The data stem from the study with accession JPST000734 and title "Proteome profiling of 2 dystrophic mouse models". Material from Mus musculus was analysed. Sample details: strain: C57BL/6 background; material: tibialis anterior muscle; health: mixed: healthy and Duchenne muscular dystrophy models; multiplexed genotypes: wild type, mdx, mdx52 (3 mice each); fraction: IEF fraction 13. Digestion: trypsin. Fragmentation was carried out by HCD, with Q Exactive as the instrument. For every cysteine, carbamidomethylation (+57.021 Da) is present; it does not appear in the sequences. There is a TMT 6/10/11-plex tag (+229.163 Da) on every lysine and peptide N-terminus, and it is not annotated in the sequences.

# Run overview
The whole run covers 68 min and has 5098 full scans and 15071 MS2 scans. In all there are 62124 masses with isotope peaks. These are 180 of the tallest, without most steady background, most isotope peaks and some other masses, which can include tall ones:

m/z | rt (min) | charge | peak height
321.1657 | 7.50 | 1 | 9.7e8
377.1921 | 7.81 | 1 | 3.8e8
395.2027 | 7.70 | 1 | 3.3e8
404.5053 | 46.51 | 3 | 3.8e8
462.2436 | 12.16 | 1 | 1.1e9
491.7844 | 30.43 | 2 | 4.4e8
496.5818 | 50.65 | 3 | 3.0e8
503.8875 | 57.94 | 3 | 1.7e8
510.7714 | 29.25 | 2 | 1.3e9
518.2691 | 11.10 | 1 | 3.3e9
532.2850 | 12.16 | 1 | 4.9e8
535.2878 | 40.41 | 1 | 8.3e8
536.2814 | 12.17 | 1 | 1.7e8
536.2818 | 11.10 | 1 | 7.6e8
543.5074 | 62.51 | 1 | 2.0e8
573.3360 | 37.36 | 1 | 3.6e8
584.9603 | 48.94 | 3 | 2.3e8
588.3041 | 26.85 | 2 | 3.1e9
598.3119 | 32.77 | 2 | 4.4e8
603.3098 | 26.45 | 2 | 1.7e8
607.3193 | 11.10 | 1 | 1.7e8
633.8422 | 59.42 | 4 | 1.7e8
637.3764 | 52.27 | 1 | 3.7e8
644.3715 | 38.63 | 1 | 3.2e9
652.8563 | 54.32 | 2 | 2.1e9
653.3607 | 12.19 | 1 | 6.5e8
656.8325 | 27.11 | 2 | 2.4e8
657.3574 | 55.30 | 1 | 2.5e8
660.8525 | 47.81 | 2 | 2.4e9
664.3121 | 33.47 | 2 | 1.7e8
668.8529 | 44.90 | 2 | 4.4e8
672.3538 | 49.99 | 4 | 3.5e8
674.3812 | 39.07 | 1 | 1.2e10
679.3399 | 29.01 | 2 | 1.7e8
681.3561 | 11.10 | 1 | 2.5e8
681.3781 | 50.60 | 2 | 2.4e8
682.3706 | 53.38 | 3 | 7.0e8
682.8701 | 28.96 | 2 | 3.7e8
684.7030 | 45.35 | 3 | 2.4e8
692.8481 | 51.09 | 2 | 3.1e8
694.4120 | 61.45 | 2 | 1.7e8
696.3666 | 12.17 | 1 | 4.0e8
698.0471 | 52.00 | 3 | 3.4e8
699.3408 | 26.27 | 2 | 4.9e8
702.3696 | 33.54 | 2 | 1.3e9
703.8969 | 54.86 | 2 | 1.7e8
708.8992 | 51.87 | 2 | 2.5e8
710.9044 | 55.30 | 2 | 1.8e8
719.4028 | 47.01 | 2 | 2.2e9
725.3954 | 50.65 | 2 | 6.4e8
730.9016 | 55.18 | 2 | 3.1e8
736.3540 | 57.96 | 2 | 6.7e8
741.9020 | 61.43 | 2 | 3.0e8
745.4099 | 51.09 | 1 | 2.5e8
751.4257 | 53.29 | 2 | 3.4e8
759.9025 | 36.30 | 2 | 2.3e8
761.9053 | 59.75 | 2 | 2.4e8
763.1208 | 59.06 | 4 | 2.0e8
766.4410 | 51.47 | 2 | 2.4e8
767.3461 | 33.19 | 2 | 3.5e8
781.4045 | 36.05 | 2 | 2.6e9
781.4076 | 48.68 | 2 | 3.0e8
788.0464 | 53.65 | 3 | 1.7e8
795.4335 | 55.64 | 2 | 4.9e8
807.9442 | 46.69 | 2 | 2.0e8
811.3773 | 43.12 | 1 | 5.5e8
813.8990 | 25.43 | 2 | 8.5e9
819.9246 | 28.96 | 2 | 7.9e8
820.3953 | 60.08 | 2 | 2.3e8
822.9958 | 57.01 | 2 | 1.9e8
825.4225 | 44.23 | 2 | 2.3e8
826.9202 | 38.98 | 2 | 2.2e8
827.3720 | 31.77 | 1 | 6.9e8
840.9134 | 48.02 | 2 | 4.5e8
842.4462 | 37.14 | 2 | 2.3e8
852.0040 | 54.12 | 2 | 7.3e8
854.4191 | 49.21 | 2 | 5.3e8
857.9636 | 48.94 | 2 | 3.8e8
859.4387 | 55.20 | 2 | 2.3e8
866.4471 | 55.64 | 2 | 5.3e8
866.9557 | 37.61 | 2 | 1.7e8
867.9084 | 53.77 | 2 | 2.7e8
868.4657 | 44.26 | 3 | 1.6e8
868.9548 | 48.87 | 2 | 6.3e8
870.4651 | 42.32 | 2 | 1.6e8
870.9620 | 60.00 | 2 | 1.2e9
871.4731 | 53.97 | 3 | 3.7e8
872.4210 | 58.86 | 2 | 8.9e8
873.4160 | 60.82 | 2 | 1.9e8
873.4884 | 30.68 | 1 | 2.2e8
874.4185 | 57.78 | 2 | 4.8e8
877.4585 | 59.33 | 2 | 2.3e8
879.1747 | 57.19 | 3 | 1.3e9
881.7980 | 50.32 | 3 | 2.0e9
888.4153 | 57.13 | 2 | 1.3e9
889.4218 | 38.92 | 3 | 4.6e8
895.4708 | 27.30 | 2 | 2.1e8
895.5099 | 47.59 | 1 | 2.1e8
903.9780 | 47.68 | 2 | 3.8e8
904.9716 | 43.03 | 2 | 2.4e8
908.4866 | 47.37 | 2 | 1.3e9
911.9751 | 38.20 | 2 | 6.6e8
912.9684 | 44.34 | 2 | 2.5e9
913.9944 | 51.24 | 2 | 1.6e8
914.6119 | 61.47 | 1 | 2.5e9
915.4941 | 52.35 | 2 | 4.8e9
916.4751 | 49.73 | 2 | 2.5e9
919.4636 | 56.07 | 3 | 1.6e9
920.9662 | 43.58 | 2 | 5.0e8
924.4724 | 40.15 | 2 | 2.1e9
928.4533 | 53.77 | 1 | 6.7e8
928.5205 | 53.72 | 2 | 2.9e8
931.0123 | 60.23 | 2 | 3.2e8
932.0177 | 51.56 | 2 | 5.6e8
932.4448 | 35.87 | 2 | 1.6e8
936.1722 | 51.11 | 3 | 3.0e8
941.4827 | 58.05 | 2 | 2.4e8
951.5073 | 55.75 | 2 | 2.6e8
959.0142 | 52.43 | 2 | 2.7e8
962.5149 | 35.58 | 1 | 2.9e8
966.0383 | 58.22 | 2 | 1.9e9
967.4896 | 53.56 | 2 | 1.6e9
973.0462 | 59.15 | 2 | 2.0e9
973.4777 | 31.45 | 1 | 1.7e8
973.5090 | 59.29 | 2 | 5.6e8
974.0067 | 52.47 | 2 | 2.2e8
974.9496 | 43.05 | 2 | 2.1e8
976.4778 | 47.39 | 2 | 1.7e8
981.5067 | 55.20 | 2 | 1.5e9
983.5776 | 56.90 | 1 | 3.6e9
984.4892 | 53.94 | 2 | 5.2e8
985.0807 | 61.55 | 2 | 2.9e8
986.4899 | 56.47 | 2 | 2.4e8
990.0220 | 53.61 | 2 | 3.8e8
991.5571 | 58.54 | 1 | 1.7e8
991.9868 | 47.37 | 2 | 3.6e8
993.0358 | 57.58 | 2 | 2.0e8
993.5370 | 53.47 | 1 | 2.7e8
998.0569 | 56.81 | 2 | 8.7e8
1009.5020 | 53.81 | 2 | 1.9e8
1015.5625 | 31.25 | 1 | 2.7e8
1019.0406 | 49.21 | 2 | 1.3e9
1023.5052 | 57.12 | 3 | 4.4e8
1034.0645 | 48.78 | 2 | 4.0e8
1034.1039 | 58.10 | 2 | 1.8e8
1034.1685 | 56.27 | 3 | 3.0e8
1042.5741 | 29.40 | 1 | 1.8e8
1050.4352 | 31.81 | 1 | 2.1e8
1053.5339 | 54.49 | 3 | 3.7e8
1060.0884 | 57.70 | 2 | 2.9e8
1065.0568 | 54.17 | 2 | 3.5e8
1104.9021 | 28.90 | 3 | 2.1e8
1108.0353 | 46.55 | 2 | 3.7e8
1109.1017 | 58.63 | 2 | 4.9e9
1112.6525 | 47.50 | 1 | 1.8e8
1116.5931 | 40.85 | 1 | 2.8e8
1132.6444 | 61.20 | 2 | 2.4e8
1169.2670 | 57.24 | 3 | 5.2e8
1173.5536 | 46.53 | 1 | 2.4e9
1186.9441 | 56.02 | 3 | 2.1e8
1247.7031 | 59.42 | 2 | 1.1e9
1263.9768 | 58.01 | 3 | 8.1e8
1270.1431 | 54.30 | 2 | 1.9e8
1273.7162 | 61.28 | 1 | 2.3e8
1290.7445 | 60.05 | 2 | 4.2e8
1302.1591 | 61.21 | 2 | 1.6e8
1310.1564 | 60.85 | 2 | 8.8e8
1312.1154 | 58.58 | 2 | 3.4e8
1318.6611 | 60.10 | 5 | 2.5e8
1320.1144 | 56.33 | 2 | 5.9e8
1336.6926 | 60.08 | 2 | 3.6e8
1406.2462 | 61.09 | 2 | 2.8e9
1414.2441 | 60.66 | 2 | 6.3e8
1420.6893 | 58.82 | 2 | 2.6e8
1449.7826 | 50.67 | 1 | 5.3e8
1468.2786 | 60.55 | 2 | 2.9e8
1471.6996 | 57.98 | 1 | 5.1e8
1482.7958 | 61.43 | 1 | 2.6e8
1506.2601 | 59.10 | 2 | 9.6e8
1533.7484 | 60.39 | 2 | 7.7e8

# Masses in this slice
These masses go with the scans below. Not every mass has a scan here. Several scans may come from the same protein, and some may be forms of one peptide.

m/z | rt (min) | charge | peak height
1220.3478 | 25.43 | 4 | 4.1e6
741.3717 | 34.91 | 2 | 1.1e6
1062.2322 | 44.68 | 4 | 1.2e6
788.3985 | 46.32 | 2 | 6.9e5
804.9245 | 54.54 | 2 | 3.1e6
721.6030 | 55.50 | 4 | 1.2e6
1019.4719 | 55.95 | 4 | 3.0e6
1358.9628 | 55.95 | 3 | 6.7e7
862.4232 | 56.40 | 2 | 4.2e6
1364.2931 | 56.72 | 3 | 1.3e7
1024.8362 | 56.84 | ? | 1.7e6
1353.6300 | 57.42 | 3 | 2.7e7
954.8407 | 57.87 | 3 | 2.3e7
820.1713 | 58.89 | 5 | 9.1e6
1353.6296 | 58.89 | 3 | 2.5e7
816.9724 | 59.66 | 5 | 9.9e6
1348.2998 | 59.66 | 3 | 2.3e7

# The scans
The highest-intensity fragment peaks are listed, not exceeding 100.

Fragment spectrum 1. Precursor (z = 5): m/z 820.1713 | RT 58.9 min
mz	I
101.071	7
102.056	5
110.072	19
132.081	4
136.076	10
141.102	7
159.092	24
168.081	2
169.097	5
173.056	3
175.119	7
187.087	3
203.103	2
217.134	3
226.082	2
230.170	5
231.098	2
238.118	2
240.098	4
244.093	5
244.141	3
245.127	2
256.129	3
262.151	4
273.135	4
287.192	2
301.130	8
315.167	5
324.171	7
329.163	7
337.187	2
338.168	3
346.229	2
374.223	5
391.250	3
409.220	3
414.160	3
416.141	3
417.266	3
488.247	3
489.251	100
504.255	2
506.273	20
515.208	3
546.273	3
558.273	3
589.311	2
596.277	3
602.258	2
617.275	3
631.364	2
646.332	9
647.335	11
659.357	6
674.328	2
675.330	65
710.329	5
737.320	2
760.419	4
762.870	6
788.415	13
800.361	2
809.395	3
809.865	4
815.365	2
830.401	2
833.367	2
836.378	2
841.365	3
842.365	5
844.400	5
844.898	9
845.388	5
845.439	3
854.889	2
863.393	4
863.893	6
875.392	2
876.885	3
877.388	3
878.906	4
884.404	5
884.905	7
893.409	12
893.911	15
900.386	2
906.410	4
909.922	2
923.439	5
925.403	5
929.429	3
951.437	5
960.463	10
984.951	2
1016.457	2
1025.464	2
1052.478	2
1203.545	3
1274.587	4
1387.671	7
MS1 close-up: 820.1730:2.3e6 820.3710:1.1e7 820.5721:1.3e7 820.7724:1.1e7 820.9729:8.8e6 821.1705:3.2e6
Labelled peaks: 101.071 = Imm-Q, 102.056 = Imm-E, 110.072 = Imm-H, 136.076 = Imm-Y, 141.102 = internal-AP-CO, 159.092 = Imm-W, 169.097 = internal-AP, 173.056 = internal-GD, 175.119 = y1, 203.103 = internal-TE-CO, 230.170 = intact tag, 231.098 = internal-TE, 238.118 = internal-PAS-H2O, 244.093 = internal-DQ, 244.141 = y2-H2O, 245.127 = y2-NH3, 256.129 = internal-PAS, 262.151 = y2, 273.135 = internal-HY-CO, 287.192 = b1, 301.130 = internal-HY, 346.229 = a2, 374.223 = b2, 409.220 = y3, 416.141 = internal-GDQD, 489.251 = b3, 506.273 = y4, 589.311 = y5-CH4SO, 646.332 = y6-CH4SO, 647.335 = a4, 675.330 = b4, 710.329 = y6, 760.419 = a5, 762.870 = b12++, 788.415 = b5, 809.395 = y7-CH4SO, 841.365 = y14++, 844.400 = b13++, 844.898 = b13++ M+1, 845.439 = b6, 876.885 = y15++, 877.388 = y15++ M+1, 893.409 = y16-CH4SO++, 893.911 = y16-CH4SO++ M+1, 909.922 = b14++, 923.439 = y8-CH4SO, 925.403 = y16++, 951.437 = b15-H2O++, 960.463 = b7, 1016.457 = b16-NH3++, 1052.478 = y9-CH4SO, 1203.545 = b9, 1274.587 = b10, 1387.671 = b11
Proposed sequence: GSDWLGDQDAIHYMTEQAPASVVELENYGM[Oxidation]PFSR plus a calcium ion in place of two protons (+37.947 Da), site not determined
Reliability: 90%
From: Succinate dehydrogenase [ubiquinone] flavoprotein subunit, mitochondrial (Sdha, Q8K2B3)

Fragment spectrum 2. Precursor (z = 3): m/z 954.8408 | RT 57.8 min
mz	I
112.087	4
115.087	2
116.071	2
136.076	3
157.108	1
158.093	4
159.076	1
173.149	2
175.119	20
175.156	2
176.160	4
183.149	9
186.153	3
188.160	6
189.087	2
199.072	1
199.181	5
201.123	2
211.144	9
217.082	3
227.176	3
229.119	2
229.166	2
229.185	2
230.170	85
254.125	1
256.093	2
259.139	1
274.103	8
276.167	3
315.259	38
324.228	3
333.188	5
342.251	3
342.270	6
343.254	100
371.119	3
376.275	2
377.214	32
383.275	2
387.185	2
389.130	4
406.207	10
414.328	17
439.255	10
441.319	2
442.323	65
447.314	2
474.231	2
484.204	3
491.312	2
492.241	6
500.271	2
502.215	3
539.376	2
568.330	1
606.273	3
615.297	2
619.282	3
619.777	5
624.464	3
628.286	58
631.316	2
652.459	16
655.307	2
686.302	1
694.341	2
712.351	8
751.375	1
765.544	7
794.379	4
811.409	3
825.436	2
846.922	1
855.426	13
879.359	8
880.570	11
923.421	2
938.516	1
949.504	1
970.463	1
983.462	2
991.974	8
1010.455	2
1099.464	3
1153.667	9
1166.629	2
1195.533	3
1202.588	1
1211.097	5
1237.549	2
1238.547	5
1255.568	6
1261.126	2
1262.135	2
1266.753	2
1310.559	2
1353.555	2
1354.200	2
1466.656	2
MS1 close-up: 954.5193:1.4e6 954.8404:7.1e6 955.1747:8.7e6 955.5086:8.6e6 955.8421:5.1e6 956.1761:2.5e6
Labelled peaks: 112.087 = Imm-R-NH3, 136.076 = Imm-Y, 157.108 = y1-H2O, 158.093 = y1-NH3, 159.076 = internal-TG, 175.119 = y1, 183.149 = internal-PL-CO, 189.087 = internal-DT-CO, 199.072 = internal-DT-H2O, 199.181 = internal-LL-CO, 201.123 = internal-LD-CO, 211.144 = internal-PL, 217.082 = internal-DT, 227.176 = internal-LL, 229.119 = internal-LD, 230.170 = intact tag, 256.093 = internal-DTG-H2O, 259.139 = y2-NH3, 274.103 = internal-DTG, 276.167 = y2, 315.259 = a1, 324.228 = internal-PLL, 343.254 = b1, 377.214 = y3, 387.185 = internal-LDTG, 389.130 = internal-DTGD, 406.207 = y6++, 414.328 = a2, 439.255 = internal-PLLD, 442.323 = b2, 474.231 = y4-H2O, 492.241 = y4, 539.376 = b3, 619.282 = y11-H2O++, 619.777 = y11-NH3++, 624.464 = a4, 628.286 = y11++, 631.316 = y5-NH3, 652.459 = b4, 765.544 = b5, 794.379 = y6-NH3, 811.409 = y6, 855.426 = y15++, 880.570 = b6, 923.421 = y7-NH3, 983.462 = y18-NH3++, 991.974 = y18++, 1010.455 = y8-NH3, 1153.667 = b9, 1202.588 = y22-NH3++, 1211.097 = y22++, 1237.549 = y11-H2O, 1238.547 = y11-NH3, 1255.568 = y11, 1266.753 = b10, 1353.555 = y12-NH3, 1466.656 = y13-NH3
Proposed sequence: LVPLLDTGDIIIDGGNSEYRDTTR
Reliability: 99%
From: 6-phosphogluconate dehydrogenase, decarboxylating (Pgd, Q9DCD0)

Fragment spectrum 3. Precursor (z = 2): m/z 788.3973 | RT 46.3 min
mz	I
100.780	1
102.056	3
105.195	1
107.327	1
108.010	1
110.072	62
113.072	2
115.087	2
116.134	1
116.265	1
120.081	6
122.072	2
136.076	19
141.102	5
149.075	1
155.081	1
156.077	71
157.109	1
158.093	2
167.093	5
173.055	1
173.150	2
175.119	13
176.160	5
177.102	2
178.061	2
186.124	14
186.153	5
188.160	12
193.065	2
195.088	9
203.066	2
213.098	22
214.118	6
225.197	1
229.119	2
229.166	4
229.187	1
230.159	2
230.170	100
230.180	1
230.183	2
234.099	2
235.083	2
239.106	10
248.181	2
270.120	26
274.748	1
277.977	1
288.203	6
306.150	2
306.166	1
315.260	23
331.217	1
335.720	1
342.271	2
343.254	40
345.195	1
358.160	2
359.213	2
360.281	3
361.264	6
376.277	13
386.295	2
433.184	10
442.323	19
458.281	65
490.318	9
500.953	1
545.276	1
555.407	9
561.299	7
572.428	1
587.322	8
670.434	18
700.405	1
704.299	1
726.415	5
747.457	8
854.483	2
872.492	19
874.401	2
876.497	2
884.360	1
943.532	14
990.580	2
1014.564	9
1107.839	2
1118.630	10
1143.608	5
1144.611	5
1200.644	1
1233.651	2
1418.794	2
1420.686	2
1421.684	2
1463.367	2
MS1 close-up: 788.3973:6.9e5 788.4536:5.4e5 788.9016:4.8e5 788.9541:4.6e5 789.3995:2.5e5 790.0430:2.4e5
Labelled peaks: 102.056 = Imm-E, 110.072 = Imm-H, 136.076 = Imm-Y, 156.077 = y1, 195.088 = y2-H2O, 203.066 = internal-DS, 213.098 = y2, 229.119 = internal-LD, 230.170 = intact tag, 270.120 = y3, 315.260 = a1, 343.254 = b1, 433.184 = y4, 442.323 = b2, 555.407 = b3, 670.434 = b4, 704.299 = y7, 854.483 = b6-H2O, 872.492 = b6, 943.532 = b7, 1014.564 = b8, 1143.608 = b9, 1144.611 = b9 M+1
Proposed sequence: IVLDSDAAEYGGH
Reliability: 99%
From: 1,4-alpha-glucan-branching enzyme (Gbe1, Q9D6Y9)

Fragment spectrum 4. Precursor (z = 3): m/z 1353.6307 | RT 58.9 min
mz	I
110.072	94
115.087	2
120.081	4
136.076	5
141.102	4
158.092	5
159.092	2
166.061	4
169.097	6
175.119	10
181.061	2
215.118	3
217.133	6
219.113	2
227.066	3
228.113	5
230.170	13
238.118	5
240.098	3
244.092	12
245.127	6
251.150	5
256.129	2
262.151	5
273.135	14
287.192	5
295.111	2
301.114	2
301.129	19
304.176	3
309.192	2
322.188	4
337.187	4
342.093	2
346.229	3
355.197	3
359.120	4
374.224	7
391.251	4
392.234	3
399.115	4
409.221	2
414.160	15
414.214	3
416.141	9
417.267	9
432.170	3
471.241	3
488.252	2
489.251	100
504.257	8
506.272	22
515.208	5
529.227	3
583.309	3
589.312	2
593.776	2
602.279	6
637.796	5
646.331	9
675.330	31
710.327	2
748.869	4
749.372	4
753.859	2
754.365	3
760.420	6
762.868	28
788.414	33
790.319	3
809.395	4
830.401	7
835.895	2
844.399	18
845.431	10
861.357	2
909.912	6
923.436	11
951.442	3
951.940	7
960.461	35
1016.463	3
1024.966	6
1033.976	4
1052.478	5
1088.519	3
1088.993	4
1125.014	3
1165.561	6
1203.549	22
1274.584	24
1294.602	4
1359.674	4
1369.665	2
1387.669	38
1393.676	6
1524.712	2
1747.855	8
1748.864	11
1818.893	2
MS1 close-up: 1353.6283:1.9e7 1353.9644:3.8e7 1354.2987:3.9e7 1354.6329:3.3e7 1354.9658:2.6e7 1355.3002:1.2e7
Relative to scan 1, this peptide measures about 37.95 Da lighter. The peaks in common include that scan's b12++, b13++, b14++, y1, y2, y3, y4 and y6.
Labelled peaks: 110.072 = Imm-H, 120.081 = Imm-F, 136.076 = Imm-Y, 141.102 = internal-AP-CO, 158.092 = y1-NH3, 159.092 = Imm-W, 169.097 = internal-AP, 175.119 = y1, 230.170 = intact tag, 238.118 = internal-PAS-H2O, 244.092 = internal-DQ, 245.127 = y2-NH3, 251.150 = internal-IH, 256.129 = internal-PAS, 262.151 = y2, 273.135 = internal-HY-CO, 287.192 = b1, 295.111 = internal-YM, 301.114 = internal-GDQ, 301.129 = internal-HY, 322.188 = internal-AIH, 346.229 = a2, 355.197 = internal-PASV, 359.120 = internal-DQD, 374.224 = b2, 409.221 = y3, 414.214 = internal-IHY, 416.141 = internal-GDQD, 432.170 = internal-HYM, 471.241 = b3-H2O, 489.251 = b3, 506.272 = y4, 583.309 = internal-PASVVE, 589.312 = y5-CH4SO, 646.331 = y6-CH4SO, 675.330 = b4, 710.327 = y6, 753.859 = b12-H2O++, 754.365 = b12-H2O++ M+1, 760.420 = a5, 762.868 = b12++, 788.414 = b5, 809.395 = y7-CH4SO, 844.399 = b13++, 845.431 = b6, 909.912 = b14++, 923.436 = y8-CH4SO, 951.442 = b15-H2O++, 951.940 = b15-H2O++ M+1, 960.461 = b7, 1024.966 = b16++, 1052.478 = y9-CH4SO, 1088.519 = b8, 1088.993 = b17++, 1165.561 = y10-CH4SO, 1203.549 = b9, 1274.584 = b10, 1294.602 = y11-CH4SO, 1359.674 = a11, 1369.665 = b11-H2O, 1387.669 = b11, 1393.676 = y12-CH4SO, 1747.855 = y16-CH4SO, 1748.864 = y16-CH4SO M+1, 1818.893 = y17-CH4SO
Proposed sequence: GSDWLGDQDAIHYMTEQAPASVVELENYGM[Oxidation]PFSR
Reliability: 99%
From: Succinate dehydrogenase [ubiquinone] flavoprotein subunit, mitochondrial (Sdha, Q8K2B3)

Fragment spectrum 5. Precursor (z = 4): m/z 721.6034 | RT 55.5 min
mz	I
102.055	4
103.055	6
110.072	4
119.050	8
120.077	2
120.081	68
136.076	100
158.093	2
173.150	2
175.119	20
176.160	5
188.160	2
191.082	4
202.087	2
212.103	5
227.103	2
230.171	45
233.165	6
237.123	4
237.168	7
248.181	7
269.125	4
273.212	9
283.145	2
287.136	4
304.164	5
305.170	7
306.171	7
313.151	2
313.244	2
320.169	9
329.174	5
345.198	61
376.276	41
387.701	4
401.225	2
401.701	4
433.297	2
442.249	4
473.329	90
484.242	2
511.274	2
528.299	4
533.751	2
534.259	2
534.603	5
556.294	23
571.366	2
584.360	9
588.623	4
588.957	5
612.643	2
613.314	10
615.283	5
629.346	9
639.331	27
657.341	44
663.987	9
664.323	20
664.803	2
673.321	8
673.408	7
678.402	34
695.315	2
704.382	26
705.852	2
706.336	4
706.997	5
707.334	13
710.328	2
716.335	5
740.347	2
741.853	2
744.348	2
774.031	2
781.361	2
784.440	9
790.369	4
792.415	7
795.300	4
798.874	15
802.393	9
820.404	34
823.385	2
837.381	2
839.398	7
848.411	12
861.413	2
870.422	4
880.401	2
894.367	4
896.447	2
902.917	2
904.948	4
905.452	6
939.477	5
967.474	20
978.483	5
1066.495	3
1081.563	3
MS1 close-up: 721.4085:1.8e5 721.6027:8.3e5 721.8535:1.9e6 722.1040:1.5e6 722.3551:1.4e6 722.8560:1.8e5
Labelled peaks: 102.055 = Imm-E, 120.081 = Imm-F, 136.076 = Imm-Y, 212.103 = internal-PN, 227.103 = internal-EP, 230.171 = intact tag, 237.168 = y2++, 313.151 = internal-PNT, 345.198 = b1, 376.276 = y1, 442.249 = b2, 473.329 = y2, 528.299 = a3, 533.751 = y7++, 556.294 = b3, 584.360 = y3-H2O, 615.283 = y8++, 629.346 = a4, 639.331 = b4-H2O, 657.341 = b4, 673.408 = y4, 784.440 = y5-H2O, 792.415 = a5, 802.393 = b5-H2O, 820.404 = b5, 939.477 = a6, 967.474 = b6, 1066.495 = y7
Proposed sequence: DPNTYFIVGTAM[Oxidation]VYPEEAEPK, carrying a calcium ion in place of two protons (+37.947 Da) at an undetermined site
Reliability: 90%
From: DNA damage-binding protein 1 (Ddb1, Q3U1J4)

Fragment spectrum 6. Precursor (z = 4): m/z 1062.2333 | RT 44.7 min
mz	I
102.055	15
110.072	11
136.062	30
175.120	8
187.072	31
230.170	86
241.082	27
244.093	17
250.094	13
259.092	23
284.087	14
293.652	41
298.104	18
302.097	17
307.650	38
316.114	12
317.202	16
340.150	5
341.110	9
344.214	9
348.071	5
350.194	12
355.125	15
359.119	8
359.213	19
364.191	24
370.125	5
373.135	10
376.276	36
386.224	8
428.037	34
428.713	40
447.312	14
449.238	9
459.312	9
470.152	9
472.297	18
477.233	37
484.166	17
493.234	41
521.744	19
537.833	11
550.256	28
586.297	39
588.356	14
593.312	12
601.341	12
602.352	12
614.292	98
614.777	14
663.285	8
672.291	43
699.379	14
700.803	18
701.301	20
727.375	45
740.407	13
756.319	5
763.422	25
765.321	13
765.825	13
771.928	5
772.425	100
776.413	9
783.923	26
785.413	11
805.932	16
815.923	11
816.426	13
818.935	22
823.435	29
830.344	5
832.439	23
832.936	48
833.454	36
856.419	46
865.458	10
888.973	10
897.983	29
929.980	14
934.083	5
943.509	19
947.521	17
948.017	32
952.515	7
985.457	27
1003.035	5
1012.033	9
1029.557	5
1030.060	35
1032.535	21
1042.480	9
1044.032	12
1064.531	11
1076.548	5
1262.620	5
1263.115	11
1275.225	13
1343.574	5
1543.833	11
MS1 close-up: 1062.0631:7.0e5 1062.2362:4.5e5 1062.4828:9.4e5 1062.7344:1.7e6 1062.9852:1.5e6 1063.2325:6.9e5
Labelled peaks: 102.055 = Imm-E, 110.072 = Imm-H, 230.170 = intact tag, 244.093 = internal-EGG, 284.087 = internal-GEN[Deamidated]-H2O, 298.104 = internal-EEG-H2O, 302.097 = internal-GEN[Deamidated], 307.650 = b3++, 316.114 = internal-EEG, 317.202 = b1, 359.119 = internal-GGEN[Deamidated], 364.191 = b4++, 373.135 = internal-EEGG, 376.276 = y1, 428.713 = b5++, 449.238 = a2, 477.233 = b2, 493.234 = b6++, 521.744 = b7++, 550.256 = b8++, 586.297 = a3, 588.356 = y3-CH4SO, 614.292 = b3, 614.777 = b9++, 663.285 = b10-H2O++, 672.291 = b10++, 699.379 = a4, 700.803 = b11++, 701.301 = b11++ M+1, 727.375 = b4, 756.319 = b12-H2O++, 763.422 = internal-FEEK, 765.321 = b12++, 765.825 = b12++ M+1, 783.923 = y9-CH4SO++, 815.923 = y9++, 816.426 = y9++ M+1, 833.454 = y10-CH4SO++, 856.419 = b5, 865.458 = y10++, 897.983 = y11-CH4SO++, 929.980 = y11++, 985.457 = b6, 1012.033 = y13-CH4SO++, 1042.480 = b7, 1044.032 = y13++, 1343.574 = b10
Proposed sequence: SCHLEEGGEN[Deamidated]GEEGGEEEEVEVSFEEKEM[Oxidation]EK
Reliability: 99%
From: Ryanodine receptor 1 (Ryr1, E9PZQ0)

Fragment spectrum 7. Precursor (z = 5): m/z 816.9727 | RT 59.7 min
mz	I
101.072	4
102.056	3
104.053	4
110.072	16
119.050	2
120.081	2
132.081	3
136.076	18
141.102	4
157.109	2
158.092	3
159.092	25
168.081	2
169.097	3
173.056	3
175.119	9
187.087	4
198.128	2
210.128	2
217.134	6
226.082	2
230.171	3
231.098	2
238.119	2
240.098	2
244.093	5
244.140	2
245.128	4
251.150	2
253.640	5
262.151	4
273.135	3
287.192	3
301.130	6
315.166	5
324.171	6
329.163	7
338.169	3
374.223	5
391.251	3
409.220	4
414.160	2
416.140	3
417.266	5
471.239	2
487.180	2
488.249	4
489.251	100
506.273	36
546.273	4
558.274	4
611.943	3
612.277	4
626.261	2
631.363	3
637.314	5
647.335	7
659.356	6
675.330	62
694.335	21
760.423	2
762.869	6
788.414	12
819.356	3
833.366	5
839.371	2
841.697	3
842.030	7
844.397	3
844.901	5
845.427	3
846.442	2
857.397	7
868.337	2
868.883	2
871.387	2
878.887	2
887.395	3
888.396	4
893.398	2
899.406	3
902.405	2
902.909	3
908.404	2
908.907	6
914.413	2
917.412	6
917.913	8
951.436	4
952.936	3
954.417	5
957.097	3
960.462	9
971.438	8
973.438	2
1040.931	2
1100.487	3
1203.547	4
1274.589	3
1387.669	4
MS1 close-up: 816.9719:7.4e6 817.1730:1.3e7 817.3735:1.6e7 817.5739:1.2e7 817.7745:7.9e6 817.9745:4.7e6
Compared with scan 1, this peptide measures about 15.99 Da lighter. Shared peaks include that scan's b10, b11, b12++, b13++, y1, y2, y3 and y4. Shifted by that mass, divided by the ion's charge: scan 1's y6 to 694.335, y14++ to 833.366, y15++ to 868.883, y16++ to 917.412.
Labelled peaks: 101.072 = Imm-Q, 102.056 = Imm-E, 104.053 = Imm-M, 110.072 = Imm-H, 120.081 = Imm-F, 136.076 = Imm-Y, 141.102 = internal-AP-CO, 157.109 = y1-H2O, 158.092 = y1-NH3, 159.092 = Imm-W, 169.097 = internal-AP, 173.056 = internal-GD, 175.119 = y1, 217.134 = internal-PF-CO, 230.171 = intact tag, 231.098 = internal-TE, 244.093 = internal-DQ, 244.140 = y2-H2O, 245.128 = internal-PF, 251.150 = internal-IH, 253.640 = y4++, 262.151 = y2, 273.135 = internal-HY-CO, 287.192 = b1, 301.130 = internal-HY, 374.223 = b2, 409.220 = y3, 416.140 = internal-GDQD, 471.239 = b3-H2O, 489.251 = b3, 506.273 = y4, 637.314 = y5, 647.335 = a4, 675.330 = b4, 694.335 = y6, 760.423 = a5, 762.869 = b12++, 788.414 = b5, 833.366 = y14++, 844.397 = b13++, 844.901 = b13++ M+1, 857.397 = y7, 868.883 = y15++, 908.404 = y16-H2O++, 908.907 = y16-NH3++, 917.412 = y16++, 917.913 = y16++ M+1, 951.436 = b15-H2O++, 952.936 = y17++, 954.417 = y8-NH3, 960.462 = b7, 971.438 = y8, 1100.487 = y9, 1203.547 = b9, 1274.589 = b10, 1387.669 = b11
Proposed sequence: GSDWLGDQDAIHYMTEQAPASVVELENYGMPFSR with a calcium ion in place of two protons (+37.947 Da); the site is not settled
Reliability: 90%
From: Succinate dehydrogenase [ubiquinone] flavoprotein subunit, mitochondrial (Sdha, Q8K2B3)

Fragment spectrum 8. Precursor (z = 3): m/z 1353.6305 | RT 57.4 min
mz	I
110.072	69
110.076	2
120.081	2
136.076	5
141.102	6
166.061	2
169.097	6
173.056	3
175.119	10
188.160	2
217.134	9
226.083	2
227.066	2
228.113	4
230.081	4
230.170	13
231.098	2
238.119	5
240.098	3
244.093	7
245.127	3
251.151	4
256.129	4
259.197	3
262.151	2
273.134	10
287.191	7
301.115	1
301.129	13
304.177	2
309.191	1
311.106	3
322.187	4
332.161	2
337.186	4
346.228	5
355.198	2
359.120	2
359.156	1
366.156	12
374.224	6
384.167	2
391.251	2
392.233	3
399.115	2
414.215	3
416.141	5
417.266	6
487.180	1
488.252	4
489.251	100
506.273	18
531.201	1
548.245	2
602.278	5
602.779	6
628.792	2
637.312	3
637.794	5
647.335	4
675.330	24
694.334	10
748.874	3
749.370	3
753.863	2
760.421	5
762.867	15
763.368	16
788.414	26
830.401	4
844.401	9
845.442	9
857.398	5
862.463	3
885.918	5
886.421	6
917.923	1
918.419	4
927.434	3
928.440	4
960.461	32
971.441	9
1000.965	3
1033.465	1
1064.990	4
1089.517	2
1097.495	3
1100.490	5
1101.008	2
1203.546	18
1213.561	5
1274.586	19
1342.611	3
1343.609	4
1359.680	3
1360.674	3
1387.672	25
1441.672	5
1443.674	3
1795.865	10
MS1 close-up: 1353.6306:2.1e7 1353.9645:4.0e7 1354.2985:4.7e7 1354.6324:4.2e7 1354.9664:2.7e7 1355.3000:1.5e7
Same precursor as scan 4. A modification may sit on another residue here, which would move the fragments between the two sites. The peaks in common include that scan's b9, b10, b11, b12++, b13++, y1, y2 and y4.
Labelled peaks: 110.072 = Imm-H, 120.081 = Imm-F, 136.076 = Imm-Y, 141.102 = internal-AP-CO, 169.097 = internal-AP, 173.056 = internal-GD, 175.119 = y1, 230.170 = intact tag, 231.098 = internal-TE, 238.119 = internal-PAS-H2O, 244.093 = internal-DQ, 245.127 = y2-NH3, 251.151 = internal-IH, 256.129 = internal-PAS, 259.197 = a1, 262.151 = y2, 273.134 = internal-HY-CO, 287.191 = b1, 301.115 = internal-GDQ, 301.129 = internal-HY, 311.106 = internal-YM[Oxidation], 322.187 = internal-AIH, 332.161 = internal-PFS, 346.228 = a2, 355.198 = internal-PASV, 359.120 = internal-DQD, 359.156 = internal-TEQ, 374.224 = b2, 414.215 = internal-IHY, 416.141 = internal-GDQD, 489.251 = b3, 506.273 = y4, 637.312 = y5, 647.335 = a4, 675.330 = b4, 694.334 = y6, 753.863 = b12-H2O++, 760.421 = a5, 762.867 = b12++, 763.368 = b12++ M+1, 788.414 = b5, 844.401 = b13++, 845.442 = b6, 857.398 = y7, 917.923 = b14++, 960.461 = b7, 971.441 = y8, 1100.490 = y9, 1203.546 = b9, 1213.561 = y10, 1274.586 = b10, 1342.611 = y11, 1343.609 = y11 M+1, 1359.680 = a11, 1360.674 = a11 M+1, 1387.672 = b11, 1441.672 = y12, 1795.865 = y16
Proposed sequence: GSDWLGDQDAIHYM[Oxidation]TEQAPASVVELENYGMPFSR
Reliability: 99%
From: Succinate dehydrogenase [ubiquinone] flavoprotein subunit, mitochondrial (Sdha, Q8K2B3)

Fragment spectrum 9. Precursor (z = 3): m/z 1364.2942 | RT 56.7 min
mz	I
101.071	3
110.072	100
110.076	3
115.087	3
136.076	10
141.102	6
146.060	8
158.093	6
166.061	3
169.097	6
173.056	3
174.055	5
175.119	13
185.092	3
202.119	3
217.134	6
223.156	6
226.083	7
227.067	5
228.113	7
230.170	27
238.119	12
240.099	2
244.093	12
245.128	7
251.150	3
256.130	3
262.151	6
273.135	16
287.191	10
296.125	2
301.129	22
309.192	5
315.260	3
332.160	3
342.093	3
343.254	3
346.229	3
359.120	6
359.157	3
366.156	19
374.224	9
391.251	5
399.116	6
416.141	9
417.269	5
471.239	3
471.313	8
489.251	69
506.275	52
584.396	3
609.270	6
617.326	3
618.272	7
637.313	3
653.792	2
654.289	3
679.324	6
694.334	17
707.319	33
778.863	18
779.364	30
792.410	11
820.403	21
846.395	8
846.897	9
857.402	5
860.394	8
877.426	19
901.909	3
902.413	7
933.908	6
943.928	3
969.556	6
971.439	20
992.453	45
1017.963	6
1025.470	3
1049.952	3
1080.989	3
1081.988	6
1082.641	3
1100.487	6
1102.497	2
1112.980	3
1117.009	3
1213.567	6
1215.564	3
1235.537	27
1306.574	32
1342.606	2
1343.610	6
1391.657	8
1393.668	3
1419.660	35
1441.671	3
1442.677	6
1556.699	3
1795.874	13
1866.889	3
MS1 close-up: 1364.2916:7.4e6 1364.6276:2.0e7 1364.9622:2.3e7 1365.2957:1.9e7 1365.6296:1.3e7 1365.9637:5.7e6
Relative to scan 4, this peptide measures about 31.99 Da heavier. Shared peaks include scan 4's b1, b2, b3, y1, y2 and y4. Moved by the same mass: that scan's b4 to 707.319, b5 to 820.403, b6 to 877.426, b7 to 992.453, b9 to 1235.537.
Labelled peaks: 101.071 = Imm-Q, 110.072 = Imm-H, 136.076 = Imm-Y, 141.102 = internal-AP-CO, 158.093 = y1-NH3, 169.097 = internal-AP, 173.056 = internal-GD, 175.119 = y1, 223.156 = internal-IH-CO, 230.170 = intact tag, 238.119 = internal-PAS-H2O, 244.093 = internal-DQ, 245.128 = y2-NH3, 251.150 = internal-IH, 256.130 = internal-PAS, 262.151 = y2, 273.135 = internal-HY-CO, 287.191 = b1, 301.129 = internal-HY, 332.160 = internal-W[Dioxidation]L, 346.229 = a2, 359.120 = internal-DQD, 359.157 = internal-TEQ, 374.224 = b2, 416.141 = internal-GDQD, 471.239 = b3-H2O, 489.251 = b3, 506.275 = y4, 637.313 = y5, 679.324 = a4, 694.334 = y6, 707.319 = b4, 778.863 = b12++, 779.364 = b12++ M+1, 792.410 = a5, 820.403 = b5, 857.402 = y7, 860.394 = b13++, 877.426 = b6, 933.908 = b14++, 971.439 = y8, 992.453 = b7, 1100.487 = y9, 1102.497 = b8-H2O, 1112.980 = b17++, 1213.567 = y10, 1235.537 = b9, 1306.574 = b10, 1342.606 = y11, 1391.657 = a11, 1419.660 = b11, 1441.671 = y12, 1795.874 = y16, 1866.889 = y17
Proposed sequence: GSDW[Dioxidation]LGDQDAIHYM[Oxidation]TEQAPASVVELENYGMPFSR
Reliability: 90%
From: Succinate dehydrogenase [ubiquinone] flavoprotein subunit, mitochondrial (Sdha, Q8K2B3)

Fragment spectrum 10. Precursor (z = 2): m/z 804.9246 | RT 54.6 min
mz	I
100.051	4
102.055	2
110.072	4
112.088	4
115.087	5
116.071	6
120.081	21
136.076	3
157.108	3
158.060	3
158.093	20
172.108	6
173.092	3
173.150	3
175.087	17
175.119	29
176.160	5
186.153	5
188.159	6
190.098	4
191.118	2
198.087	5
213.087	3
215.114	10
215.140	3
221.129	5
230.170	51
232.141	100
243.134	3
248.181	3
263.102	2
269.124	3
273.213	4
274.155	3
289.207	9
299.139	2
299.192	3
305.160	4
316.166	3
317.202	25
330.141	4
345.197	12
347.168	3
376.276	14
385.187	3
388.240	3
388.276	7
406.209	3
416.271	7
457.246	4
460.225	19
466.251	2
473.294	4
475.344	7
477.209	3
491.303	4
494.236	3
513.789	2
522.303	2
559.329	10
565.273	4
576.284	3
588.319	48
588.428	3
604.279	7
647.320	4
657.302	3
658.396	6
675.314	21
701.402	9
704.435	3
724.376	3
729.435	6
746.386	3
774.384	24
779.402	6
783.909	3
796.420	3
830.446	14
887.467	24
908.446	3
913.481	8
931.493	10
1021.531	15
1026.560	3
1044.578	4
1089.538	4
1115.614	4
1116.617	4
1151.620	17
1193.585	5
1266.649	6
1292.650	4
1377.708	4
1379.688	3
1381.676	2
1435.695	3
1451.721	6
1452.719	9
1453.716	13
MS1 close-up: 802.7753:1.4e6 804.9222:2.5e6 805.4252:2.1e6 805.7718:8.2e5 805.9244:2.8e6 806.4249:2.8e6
Labelled peaks: 102.055 = Imm-E, 112.088 = Imm-R-NH3, 120.081 = Imm-F, 157.108 = y1-H2O, 158.093 = y1-NH3, 175.119 = y1, 215.114 = y2-NH3, 215.140 = internal-TL, 230.170 = intact tag, 232.141 = y2, 243.134 = internal-LE, 263.102 = internal-FD, 289.207 = a1, 317.202 = b1, 330.141 = y3-NH3, 347.168 = y3, 388.276 = a2, 416.271 = b2, 473.294 = b3, 477.209 = y4-NH3, 494.236 = y4, 565.273 = y5, 588.319 = b4, 701.402 = b5, 779.402 = y7, 796.420 = precursor-NH3++, 830.446 = b6, 908.446 = y8, 913.481 = b7-H2O, 931.493 = b7, 1021.531 = y9, 1026.560 = b8-H2O, 1044.578 = b8, 1115.614 = b9, 1116.617 = b9 M+1, 1193.585 = y11, 1292.650 = y12, 1377.708 = b11
Proposed sequence: SVGDLETLAFDGR
Reliability: 99%
From: Agrin (Agrn, M0QWP1)

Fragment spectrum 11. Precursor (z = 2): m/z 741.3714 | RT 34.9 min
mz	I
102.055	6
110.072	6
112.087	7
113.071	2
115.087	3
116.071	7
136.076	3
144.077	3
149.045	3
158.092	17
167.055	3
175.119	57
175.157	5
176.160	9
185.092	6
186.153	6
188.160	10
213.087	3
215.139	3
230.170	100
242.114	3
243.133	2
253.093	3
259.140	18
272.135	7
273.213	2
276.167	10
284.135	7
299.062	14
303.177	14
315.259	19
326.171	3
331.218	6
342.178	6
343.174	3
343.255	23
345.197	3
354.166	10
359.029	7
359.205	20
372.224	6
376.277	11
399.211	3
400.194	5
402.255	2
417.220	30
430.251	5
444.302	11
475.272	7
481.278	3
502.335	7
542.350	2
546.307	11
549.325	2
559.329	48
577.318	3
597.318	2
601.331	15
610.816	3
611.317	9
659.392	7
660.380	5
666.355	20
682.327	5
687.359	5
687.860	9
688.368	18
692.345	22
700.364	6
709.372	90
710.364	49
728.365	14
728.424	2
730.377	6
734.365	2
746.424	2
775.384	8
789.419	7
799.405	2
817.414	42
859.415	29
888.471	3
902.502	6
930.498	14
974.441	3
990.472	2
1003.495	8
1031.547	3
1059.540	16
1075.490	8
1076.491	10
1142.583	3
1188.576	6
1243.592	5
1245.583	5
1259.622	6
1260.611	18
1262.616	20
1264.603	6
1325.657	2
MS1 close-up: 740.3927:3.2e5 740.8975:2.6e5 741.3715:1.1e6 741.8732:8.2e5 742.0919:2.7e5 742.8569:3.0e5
Labelled peaks: 102.055 = Imm-E, 112.087 = Imm-R-NH3, 158.092 = y1-NH3, 175.119 = y1, 230.170 = intact tag, 259.140 = y2-NH3, 276.167 = y2, 315.259 = a1, 343.255 = b1, 359.205 = y3-CH4SO, 444.302 = b2, 559.329 = b3, 601.331 = y5-CH4SO, 660.380 = a4, 688.368 = b4, 709.372 = precursor-CH4SO++, 730.377 = y6-CH4SO, 789.419 = a5, 799.405 = b5-H2O, 817.414 = b5, 859.415 = y7-CH4SO, 902.502 = a6, 930.498 = b6, 974.441 = y8-CH4SO, 1031.547 = a7, 1059.540 = b7, 1075.490 = y9-CH4SO, 1076.491 = y9-CH4SO M+1, 1142.583 = b8-CH4SO, 1188.576 = b8-H2O
Proposed sequence: LTDEEIEM[Oxidation]TR
Reliability: 99%
From: Mitochondrial-processing peptidase subunit alpha (Pmpca, Q9DC61)

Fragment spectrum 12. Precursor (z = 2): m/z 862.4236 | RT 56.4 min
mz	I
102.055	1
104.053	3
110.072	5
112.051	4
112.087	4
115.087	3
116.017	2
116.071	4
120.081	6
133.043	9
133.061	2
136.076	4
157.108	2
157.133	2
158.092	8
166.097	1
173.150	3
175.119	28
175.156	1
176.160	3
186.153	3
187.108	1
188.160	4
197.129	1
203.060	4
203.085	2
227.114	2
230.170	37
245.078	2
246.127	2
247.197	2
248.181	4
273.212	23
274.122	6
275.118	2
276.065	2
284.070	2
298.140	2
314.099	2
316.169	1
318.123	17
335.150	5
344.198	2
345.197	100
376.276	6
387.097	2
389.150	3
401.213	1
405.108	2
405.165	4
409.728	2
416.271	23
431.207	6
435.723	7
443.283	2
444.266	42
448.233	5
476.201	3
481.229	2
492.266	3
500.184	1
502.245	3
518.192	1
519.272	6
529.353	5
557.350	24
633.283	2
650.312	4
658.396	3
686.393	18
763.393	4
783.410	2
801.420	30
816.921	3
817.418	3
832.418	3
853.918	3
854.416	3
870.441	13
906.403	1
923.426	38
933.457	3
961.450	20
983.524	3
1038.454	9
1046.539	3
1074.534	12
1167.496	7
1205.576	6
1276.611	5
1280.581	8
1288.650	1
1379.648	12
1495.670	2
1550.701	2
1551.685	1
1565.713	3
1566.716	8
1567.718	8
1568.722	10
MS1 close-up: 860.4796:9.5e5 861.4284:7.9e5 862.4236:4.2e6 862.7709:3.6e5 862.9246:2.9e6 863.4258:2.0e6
Labelled peaks: 102.055 = Imm-E, 104.053 = Imm-M, 112.087 = Imm-R-NH3, 133.043 = Imm-C(cam), 157.108 = y1-H2O, 158.092 = y1-NH3, 175.119 = y1, 203.085 = internal-MA, 230.170 = intact tag, 245.078 = internal-ED, 246.127 = internal-CL-CO, 274.122 = internal-CL, 276.065 = internal-DC, 316.169 = internal-LMA, 318.123 = y2-NH3, 335.150 = y2, 345.197 = b1, 387.097 = internal-EDC-H2O, 389.150 = internal-DCL, 405.108 = internal-EDC, 405.165 = internal-CLM, 416.271 = a2, 431.207 = y3-NH3, 444.266 = b2, 448.233 = y3, 476.201 = internal-CLMA, 502.245 = y4-NH3, 518.192 = internal-IEDC, 519.272 = y4, 529.353 = a3, 557.350 = b3, 633.283 = y5-NH3, 650.312 = y5, 658.396 = a4, 686.393 = b4, 763.393 = y6, 783.410 = b5-H2O, 801.420 = b5, 853.918 = precursor-NH3++, 854.416 = precursor-NH3++ M+1, 906.403 = y7-NH3, 923.426 = y7, 933.457 = a6, 961.450 = b6, 1038.454 = y8, 1046.539 = a7, 1074.534 = b7, 1167.496 = y9, 1205.576 = b8, 1276.611 = b9, 1280.581 = y10, 1379.648 = y11
Proposed sequence: DVIEDCLMALCR
Reliability: 99%
From: Ryanodine receptor 1 (Ryr1, E9PZQ0)

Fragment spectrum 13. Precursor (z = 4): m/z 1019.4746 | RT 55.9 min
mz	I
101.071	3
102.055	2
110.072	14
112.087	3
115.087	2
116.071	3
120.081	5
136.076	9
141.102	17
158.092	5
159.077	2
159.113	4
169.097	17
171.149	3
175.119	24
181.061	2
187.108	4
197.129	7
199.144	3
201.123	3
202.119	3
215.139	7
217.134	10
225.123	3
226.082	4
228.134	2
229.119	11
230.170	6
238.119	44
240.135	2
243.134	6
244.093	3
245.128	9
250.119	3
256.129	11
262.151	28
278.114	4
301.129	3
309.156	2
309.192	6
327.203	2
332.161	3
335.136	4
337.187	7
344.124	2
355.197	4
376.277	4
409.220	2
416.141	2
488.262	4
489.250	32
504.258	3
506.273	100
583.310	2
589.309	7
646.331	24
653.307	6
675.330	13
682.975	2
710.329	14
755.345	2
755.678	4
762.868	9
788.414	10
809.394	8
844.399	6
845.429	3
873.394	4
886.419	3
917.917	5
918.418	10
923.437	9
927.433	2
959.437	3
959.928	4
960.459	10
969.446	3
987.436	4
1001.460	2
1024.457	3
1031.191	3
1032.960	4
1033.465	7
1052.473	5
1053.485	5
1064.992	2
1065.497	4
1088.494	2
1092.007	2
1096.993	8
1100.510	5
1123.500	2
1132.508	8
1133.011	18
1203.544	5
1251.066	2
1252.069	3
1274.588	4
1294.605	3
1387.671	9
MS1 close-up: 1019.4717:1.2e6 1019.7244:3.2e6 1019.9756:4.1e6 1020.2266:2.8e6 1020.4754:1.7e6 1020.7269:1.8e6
Compared with scan 4, this peptide measures about 16.00 Da heavier. The peaks in common include that scan's b11, b12++, b13++, y1, y2, y3, y4 and y6. Shifted by that mass, divided by the ion's charge: that scan's b14++ to 917.917, b16++ to 1032.960, b17++ to 1096.993.
Labelled peaks: 101.071 = Imm-Q, 102.055 = Imm-E, 110.072 = Imm-H, 112.087 = Imm-R-NH3, 120.081 = Imm-F, 136.076 = Imm-Y, 141.102 = internal-AP-CO, 158.092 = y1-NH3, 159.077 = internal-AS, 159.113 = internal-SV-CO, 169.097 = internal-AP, 171.149 = internal-VV-CO, 175.119 = y1, 187.108 = internal-SV, 199.144 = internal-VV, 201.123 = internal-VE-CO, 215.139 = internal-EL-CO, 217.134 = internal-PF-CO, 225.123 = internal-EL-H2O, 229.119 = internal-VE, 230.170 = intact tag, 238.119 = internal-PAS-H2O, 240.135 = internal-APA, 243.134 = internal-EL, 244.093 = internal-DQ, 245.128 = internal-PF, 250.119 = internal-NY-CO, 256.129 = internal-PAS, 262.151 = y2, 278.114 = internal-NY, 301.129 = internal-HY, 332.161 = internal-PFS, 335.136 = internal-NYG, 355.197 = internal-PASV, 409.220 = y3, 416.141 = internal-GDQD, 488.262 = y4-H2O, 489.250 = b3, 506.273 = y4, 583.310 = internal-PASVVE, 589.309 = y5-CH4SO, 646.331 = y6-CH4SO, 653.307 = y5, 675.330 = b4, 710.329 = y6, 762.868 = b12++, 788.414 = b5, 809.394 = y7-CH4SO, 844.399 = b13++, 845.429 = b6, 873.394 = y7, 917.917 = b14++, 918.418 = b14++ M+1, 923.437 = y8-CH4SO, 959.437 = b15-H2O++, 959.928 = b15-NH3++, 960.459 = b7, 987.436 = y8, 1024.457 = b16-NH3++, 1032.960 = b16++, 1033.465 = b16++ M+1, 1052.473 = y9-CH4SO, 1053.485 = y9-CH4SO M+1, 1096.993 = b17++, 1123.500 = b18-H2O++, 1132.508 = b18++, 1133.011 = b18++ M+1, 1203.544 = b9, 1251.066 = b21-H2O++, 1274.588 = b10, 1294.605 = y11-CH4SO, 1387.671 = b11
Proposed sequence: GSDWLGDQDAIHYM[Oxidation]TEQAPASVVELENYGM[Oxidation]PFSR
Reliability: 99%
From: Succinate dehydrogenase [ubiquinone] flavoprotein subunit, mitochondrial (Sdha, Q8K2B3)

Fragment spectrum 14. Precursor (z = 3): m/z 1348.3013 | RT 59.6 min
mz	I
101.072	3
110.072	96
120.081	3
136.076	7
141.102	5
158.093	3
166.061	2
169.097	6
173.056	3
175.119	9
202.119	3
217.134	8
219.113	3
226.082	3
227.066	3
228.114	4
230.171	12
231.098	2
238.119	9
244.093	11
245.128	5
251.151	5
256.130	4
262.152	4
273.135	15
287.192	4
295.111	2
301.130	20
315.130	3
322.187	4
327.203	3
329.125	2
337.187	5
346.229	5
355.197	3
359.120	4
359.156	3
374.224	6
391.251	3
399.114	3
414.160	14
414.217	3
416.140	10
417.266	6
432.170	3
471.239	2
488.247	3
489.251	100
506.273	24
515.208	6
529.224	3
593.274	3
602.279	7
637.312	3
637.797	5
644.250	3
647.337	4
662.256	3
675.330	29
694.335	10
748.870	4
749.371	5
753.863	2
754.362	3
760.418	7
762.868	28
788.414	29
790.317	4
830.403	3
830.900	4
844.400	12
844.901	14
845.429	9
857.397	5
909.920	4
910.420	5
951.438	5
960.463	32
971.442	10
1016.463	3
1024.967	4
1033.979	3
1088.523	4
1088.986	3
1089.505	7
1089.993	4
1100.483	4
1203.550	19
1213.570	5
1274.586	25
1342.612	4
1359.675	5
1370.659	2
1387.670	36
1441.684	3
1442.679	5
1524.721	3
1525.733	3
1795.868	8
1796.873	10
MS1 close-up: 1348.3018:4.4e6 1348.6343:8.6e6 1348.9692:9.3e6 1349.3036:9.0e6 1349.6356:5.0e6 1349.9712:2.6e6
Against scan 8, the neutral mass is about 15.99 Da lighter. The peaks in common include that scan's y6, y7, y8, y9, y10, y11, y12 and y16. Moved by the same mass, divided by the ion's charge: that scan's b14++ to 909.920.
Labelled peaks: 101.072 = Imm-Q, 110.072 = Imm-H, 120.081 = Imm-F, 136.076 = Imm-Y, 141.102 = internal-AP-CO, 158.093 = y1-NH3, 169.097 = internal-AP, 173.056 = internal-GD, 175.119 = y1, 230.171 = intact tag, 231.098 = internal-TE, 238.119 = internal-PAS-H2O, 244.093 = internal-DQ, 245.128 = y2-NH3, 251.151 = internal-IH, 256.130 = internal-PAS, 262.152 = y2, 273.135 = internal-HY-CO, 287.192 = b1, 295.111 = internal-YM, 301.130 = internal-HY, 315.130 = internal-QDA, 322.187 = internal-AIH, 346.229 = a2, 355.197 = internal-PASV, 359.120 = internal-DQD, 359.156 = internal-TEQ, 374.224 = b2, 414.217 = internal-IHY, 416.140 = internal-GDQD, 432.170 = internal-HYM, 471.239 = b3-H2O, 489.251 = b3, 506.273 = y4, 637.312 = y5, 647.337 = a4, 675.330 = b4, 694.335 = y6, 753.863 = b12-H2O++, 754.362 = b12-NH3++, 760.418 = a5, 762.868 = b12++, 788.414 = b5, 844.400 = b13++, 844.901 = b13++ M+1, 845.429 = b6, 857.397 = y7, 909.920 = b14++, 910.420 = b14++ M+1, 951.438 = b15-H2O++, 960.463 = b7, 971.442 = y8, 1024.967 = b16++, 1088.523 = b8, 1088.986 = b17++, 1100.483 = y9, 1203.550 = b9, 1213.570 = y10, 1274.586 = b10, 1342.612 = y11, 1359.675 = a11, 1387.670 = b11, 1441.684 = y12, 1442.679 = y12 M+1, 1524.721 = b12, 1525.733 = b12 M+1, 1795.868 = y16, 1796.873 = y16 M+1
Proposed sequence: GSDWLGDQDAIHYMTEQAPASVVELENYGMPFSR
Reliability: 99%
From: Succinate dehydrogenase [ubiquinone] flavoprotein subunit, mitochondrial (Sdha, Q8K2B3)

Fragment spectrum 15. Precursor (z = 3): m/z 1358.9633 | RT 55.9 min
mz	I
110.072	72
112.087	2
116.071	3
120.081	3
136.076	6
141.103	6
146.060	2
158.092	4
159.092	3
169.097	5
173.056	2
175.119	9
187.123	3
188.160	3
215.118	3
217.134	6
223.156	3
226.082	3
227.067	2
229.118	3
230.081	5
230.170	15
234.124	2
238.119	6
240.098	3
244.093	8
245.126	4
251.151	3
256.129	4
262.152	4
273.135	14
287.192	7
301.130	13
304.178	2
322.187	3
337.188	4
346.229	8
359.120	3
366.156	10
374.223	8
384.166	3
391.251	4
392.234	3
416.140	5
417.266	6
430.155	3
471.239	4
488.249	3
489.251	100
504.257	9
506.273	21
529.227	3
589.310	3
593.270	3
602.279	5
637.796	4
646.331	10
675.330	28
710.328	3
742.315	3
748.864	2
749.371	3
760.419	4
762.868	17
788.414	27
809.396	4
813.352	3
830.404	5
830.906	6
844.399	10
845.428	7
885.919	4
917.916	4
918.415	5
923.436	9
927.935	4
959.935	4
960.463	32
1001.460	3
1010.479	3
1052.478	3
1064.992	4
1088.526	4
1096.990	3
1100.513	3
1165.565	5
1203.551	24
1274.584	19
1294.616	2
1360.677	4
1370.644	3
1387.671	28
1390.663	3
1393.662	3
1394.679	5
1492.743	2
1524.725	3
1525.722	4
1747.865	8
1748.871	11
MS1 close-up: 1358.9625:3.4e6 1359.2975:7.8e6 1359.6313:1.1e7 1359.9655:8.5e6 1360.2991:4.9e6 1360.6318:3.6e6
Same neutral mass as scan 13, in a different charge state and at about the same time. The peaks in common include scan 13's b12++, b13++, b14++, b17++, y1, y2, y4 and y6.
Labelled peaks: 110.072 = Imm-H, 112.087 = Imm-R-NH3, 120.081 = Imm-F, 136.076 = Imm-Y, 141.103 = internal-AP-CO, 158.092 = y1-NH3, 159.092 = Imm-W, 169.097 = internal-AP, 173.056 = internal-GD, 175.119 = y1, 223.156 = internal-IH-CO, 229.118 = internal-VE, 230.170 = intact tag, 238.119 = internal-PAS-H2O, 244.093 = internal-DQ, 245.126 = y2-NH3, 251.151 = internal-IH, 256.129 = internal-PAS, 262.152 = y2, 273.135 = internal-HY-CO, 287.192 = b1, 301.130 = internal-HY, 322.187 = internal-AIH, 346.229 = a2, 359.120 = internal-DQD, 374.223 = b2, 416.140 = internal-GDQD, 430.155 = internal-DQDA, 471.239 = b3-H2O, 489.251 = b3, 506.273 = y4, 589.310 = y5-CH4SO, 646.331 = y6-CH4SO, 675.330 = b4, 710.328 = y6, 760.419 = a5, 762.868 = b12++, 788.414 = b5, 809.396 = y7-CH4SO, 844.399 = b13++, 845.428 = b6, 917.916 = b14++, 918.415 = b14++ M+1, 923.436 = y8-CH4SO, 959.935 = b15-NH3++, 960.463 = b7, 1052.478 = y9-CH4SO, 1088.526 = b8, 1096.990 = b17++, 1165.565 = y10-CH4SO, 1203.551 = b9, 1274.584 = b10, 1370.644 = b11-NH3, 1387.671 = b11, 1492.743 = y13-CH4SO, 1524.725 = b12, 1525.722 = b12 M+1, 1747.865 = y16-CH4SO, 1748.871 = y16-CH4SO M+1
Proposed sequence: GSDWLGDQDAIHYM[Oxidation]TEQAPASVVELENYGM[Oxidation]PFSR
Reliability: 99%
From: Succinate dehydrogenase [ubiquinone] flavoprotein subunit, mitochondrial (Sdha, Q8K2B3)

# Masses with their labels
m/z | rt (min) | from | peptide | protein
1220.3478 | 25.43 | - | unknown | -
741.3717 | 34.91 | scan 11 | LTDEEIEM[Oxidation]TR | Pmpca
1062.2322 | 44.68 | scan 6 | SCHLEEGGEN[Deamidated]GEEGGEEEEVEVSFEEKEM[Oxidation]EK | Ryr1
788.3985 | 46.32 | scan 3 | IVLDSDAAEYGGH | Gbe1
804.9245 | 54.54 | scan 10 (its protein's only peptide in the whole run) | SVGDLETLAFDGR | Agrn (rests on one peptide)
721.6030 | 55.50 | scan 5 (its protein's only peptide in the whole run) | DPNTYFIVGTAM[Oxidation]VYPEEAEPK with a calcium ion in place of two protons (+37.947 Da) (unlocalised) | Ddb1 (rests on one peptide)
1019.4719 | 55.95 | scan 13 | GSDWLGDQDAIHYM[Oxidation]TEQAPASVVELENYGM[Oxidation]PFSR | Sdha
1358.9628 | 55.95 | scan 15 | GSDWLGDQDAIHYM[Oxidation]TEQAPASVVELENYGM[Oxidation]PFSR | Sdha
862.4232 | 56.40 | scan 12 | DVIEDCLMALCR | Ryr1
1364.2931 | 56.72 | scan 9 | GSDW[Dioxidation]LGDQDAIHYM[Oxidation]TEQAPASVVELENYGMPFSR | Sdha
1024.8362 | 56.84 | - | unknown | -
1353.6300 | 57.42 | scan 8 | GSDWLGDQDAIHYM[Oxidation]TEQAPASVVELENYGMPFSR | Sdha
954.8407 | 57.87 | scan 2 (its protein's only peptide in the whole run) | LVPLLDTGDIIIDGGNSEYRDTTR | Pgd (rests on one peptide)
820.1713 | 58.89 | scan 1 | GSDWLGDQDAIHYMTEQAPASVVELENYGM[Oxidation]PFSR with a calcium ion in place of two protons (+37.947 Da); the site is not settled | Sdha
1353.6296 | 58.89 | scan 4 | GSDWLGDQDAIHYMTEQAPASVVELENYGM[Oxidation]PFSR | Sdha
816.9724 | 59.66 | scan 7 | GSDWLGDQDAIHYMTEQAPASVVELENYGMPFSR with a calcium ion in place of two protons (+37.947 Da); the site is not settled | Sdha
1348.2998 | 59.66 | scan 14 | GSDWLGDQDAIHYMTEQAPASVVELENYGMPFSR | Sdha

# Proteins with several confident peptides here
- Scans 6 and 12: 2 peptides of Ryanodine receptor 1 (Ryr1, E9PZQ0). These scans cover residues 2602-2613 and 3733-3763 of its 5035 residues.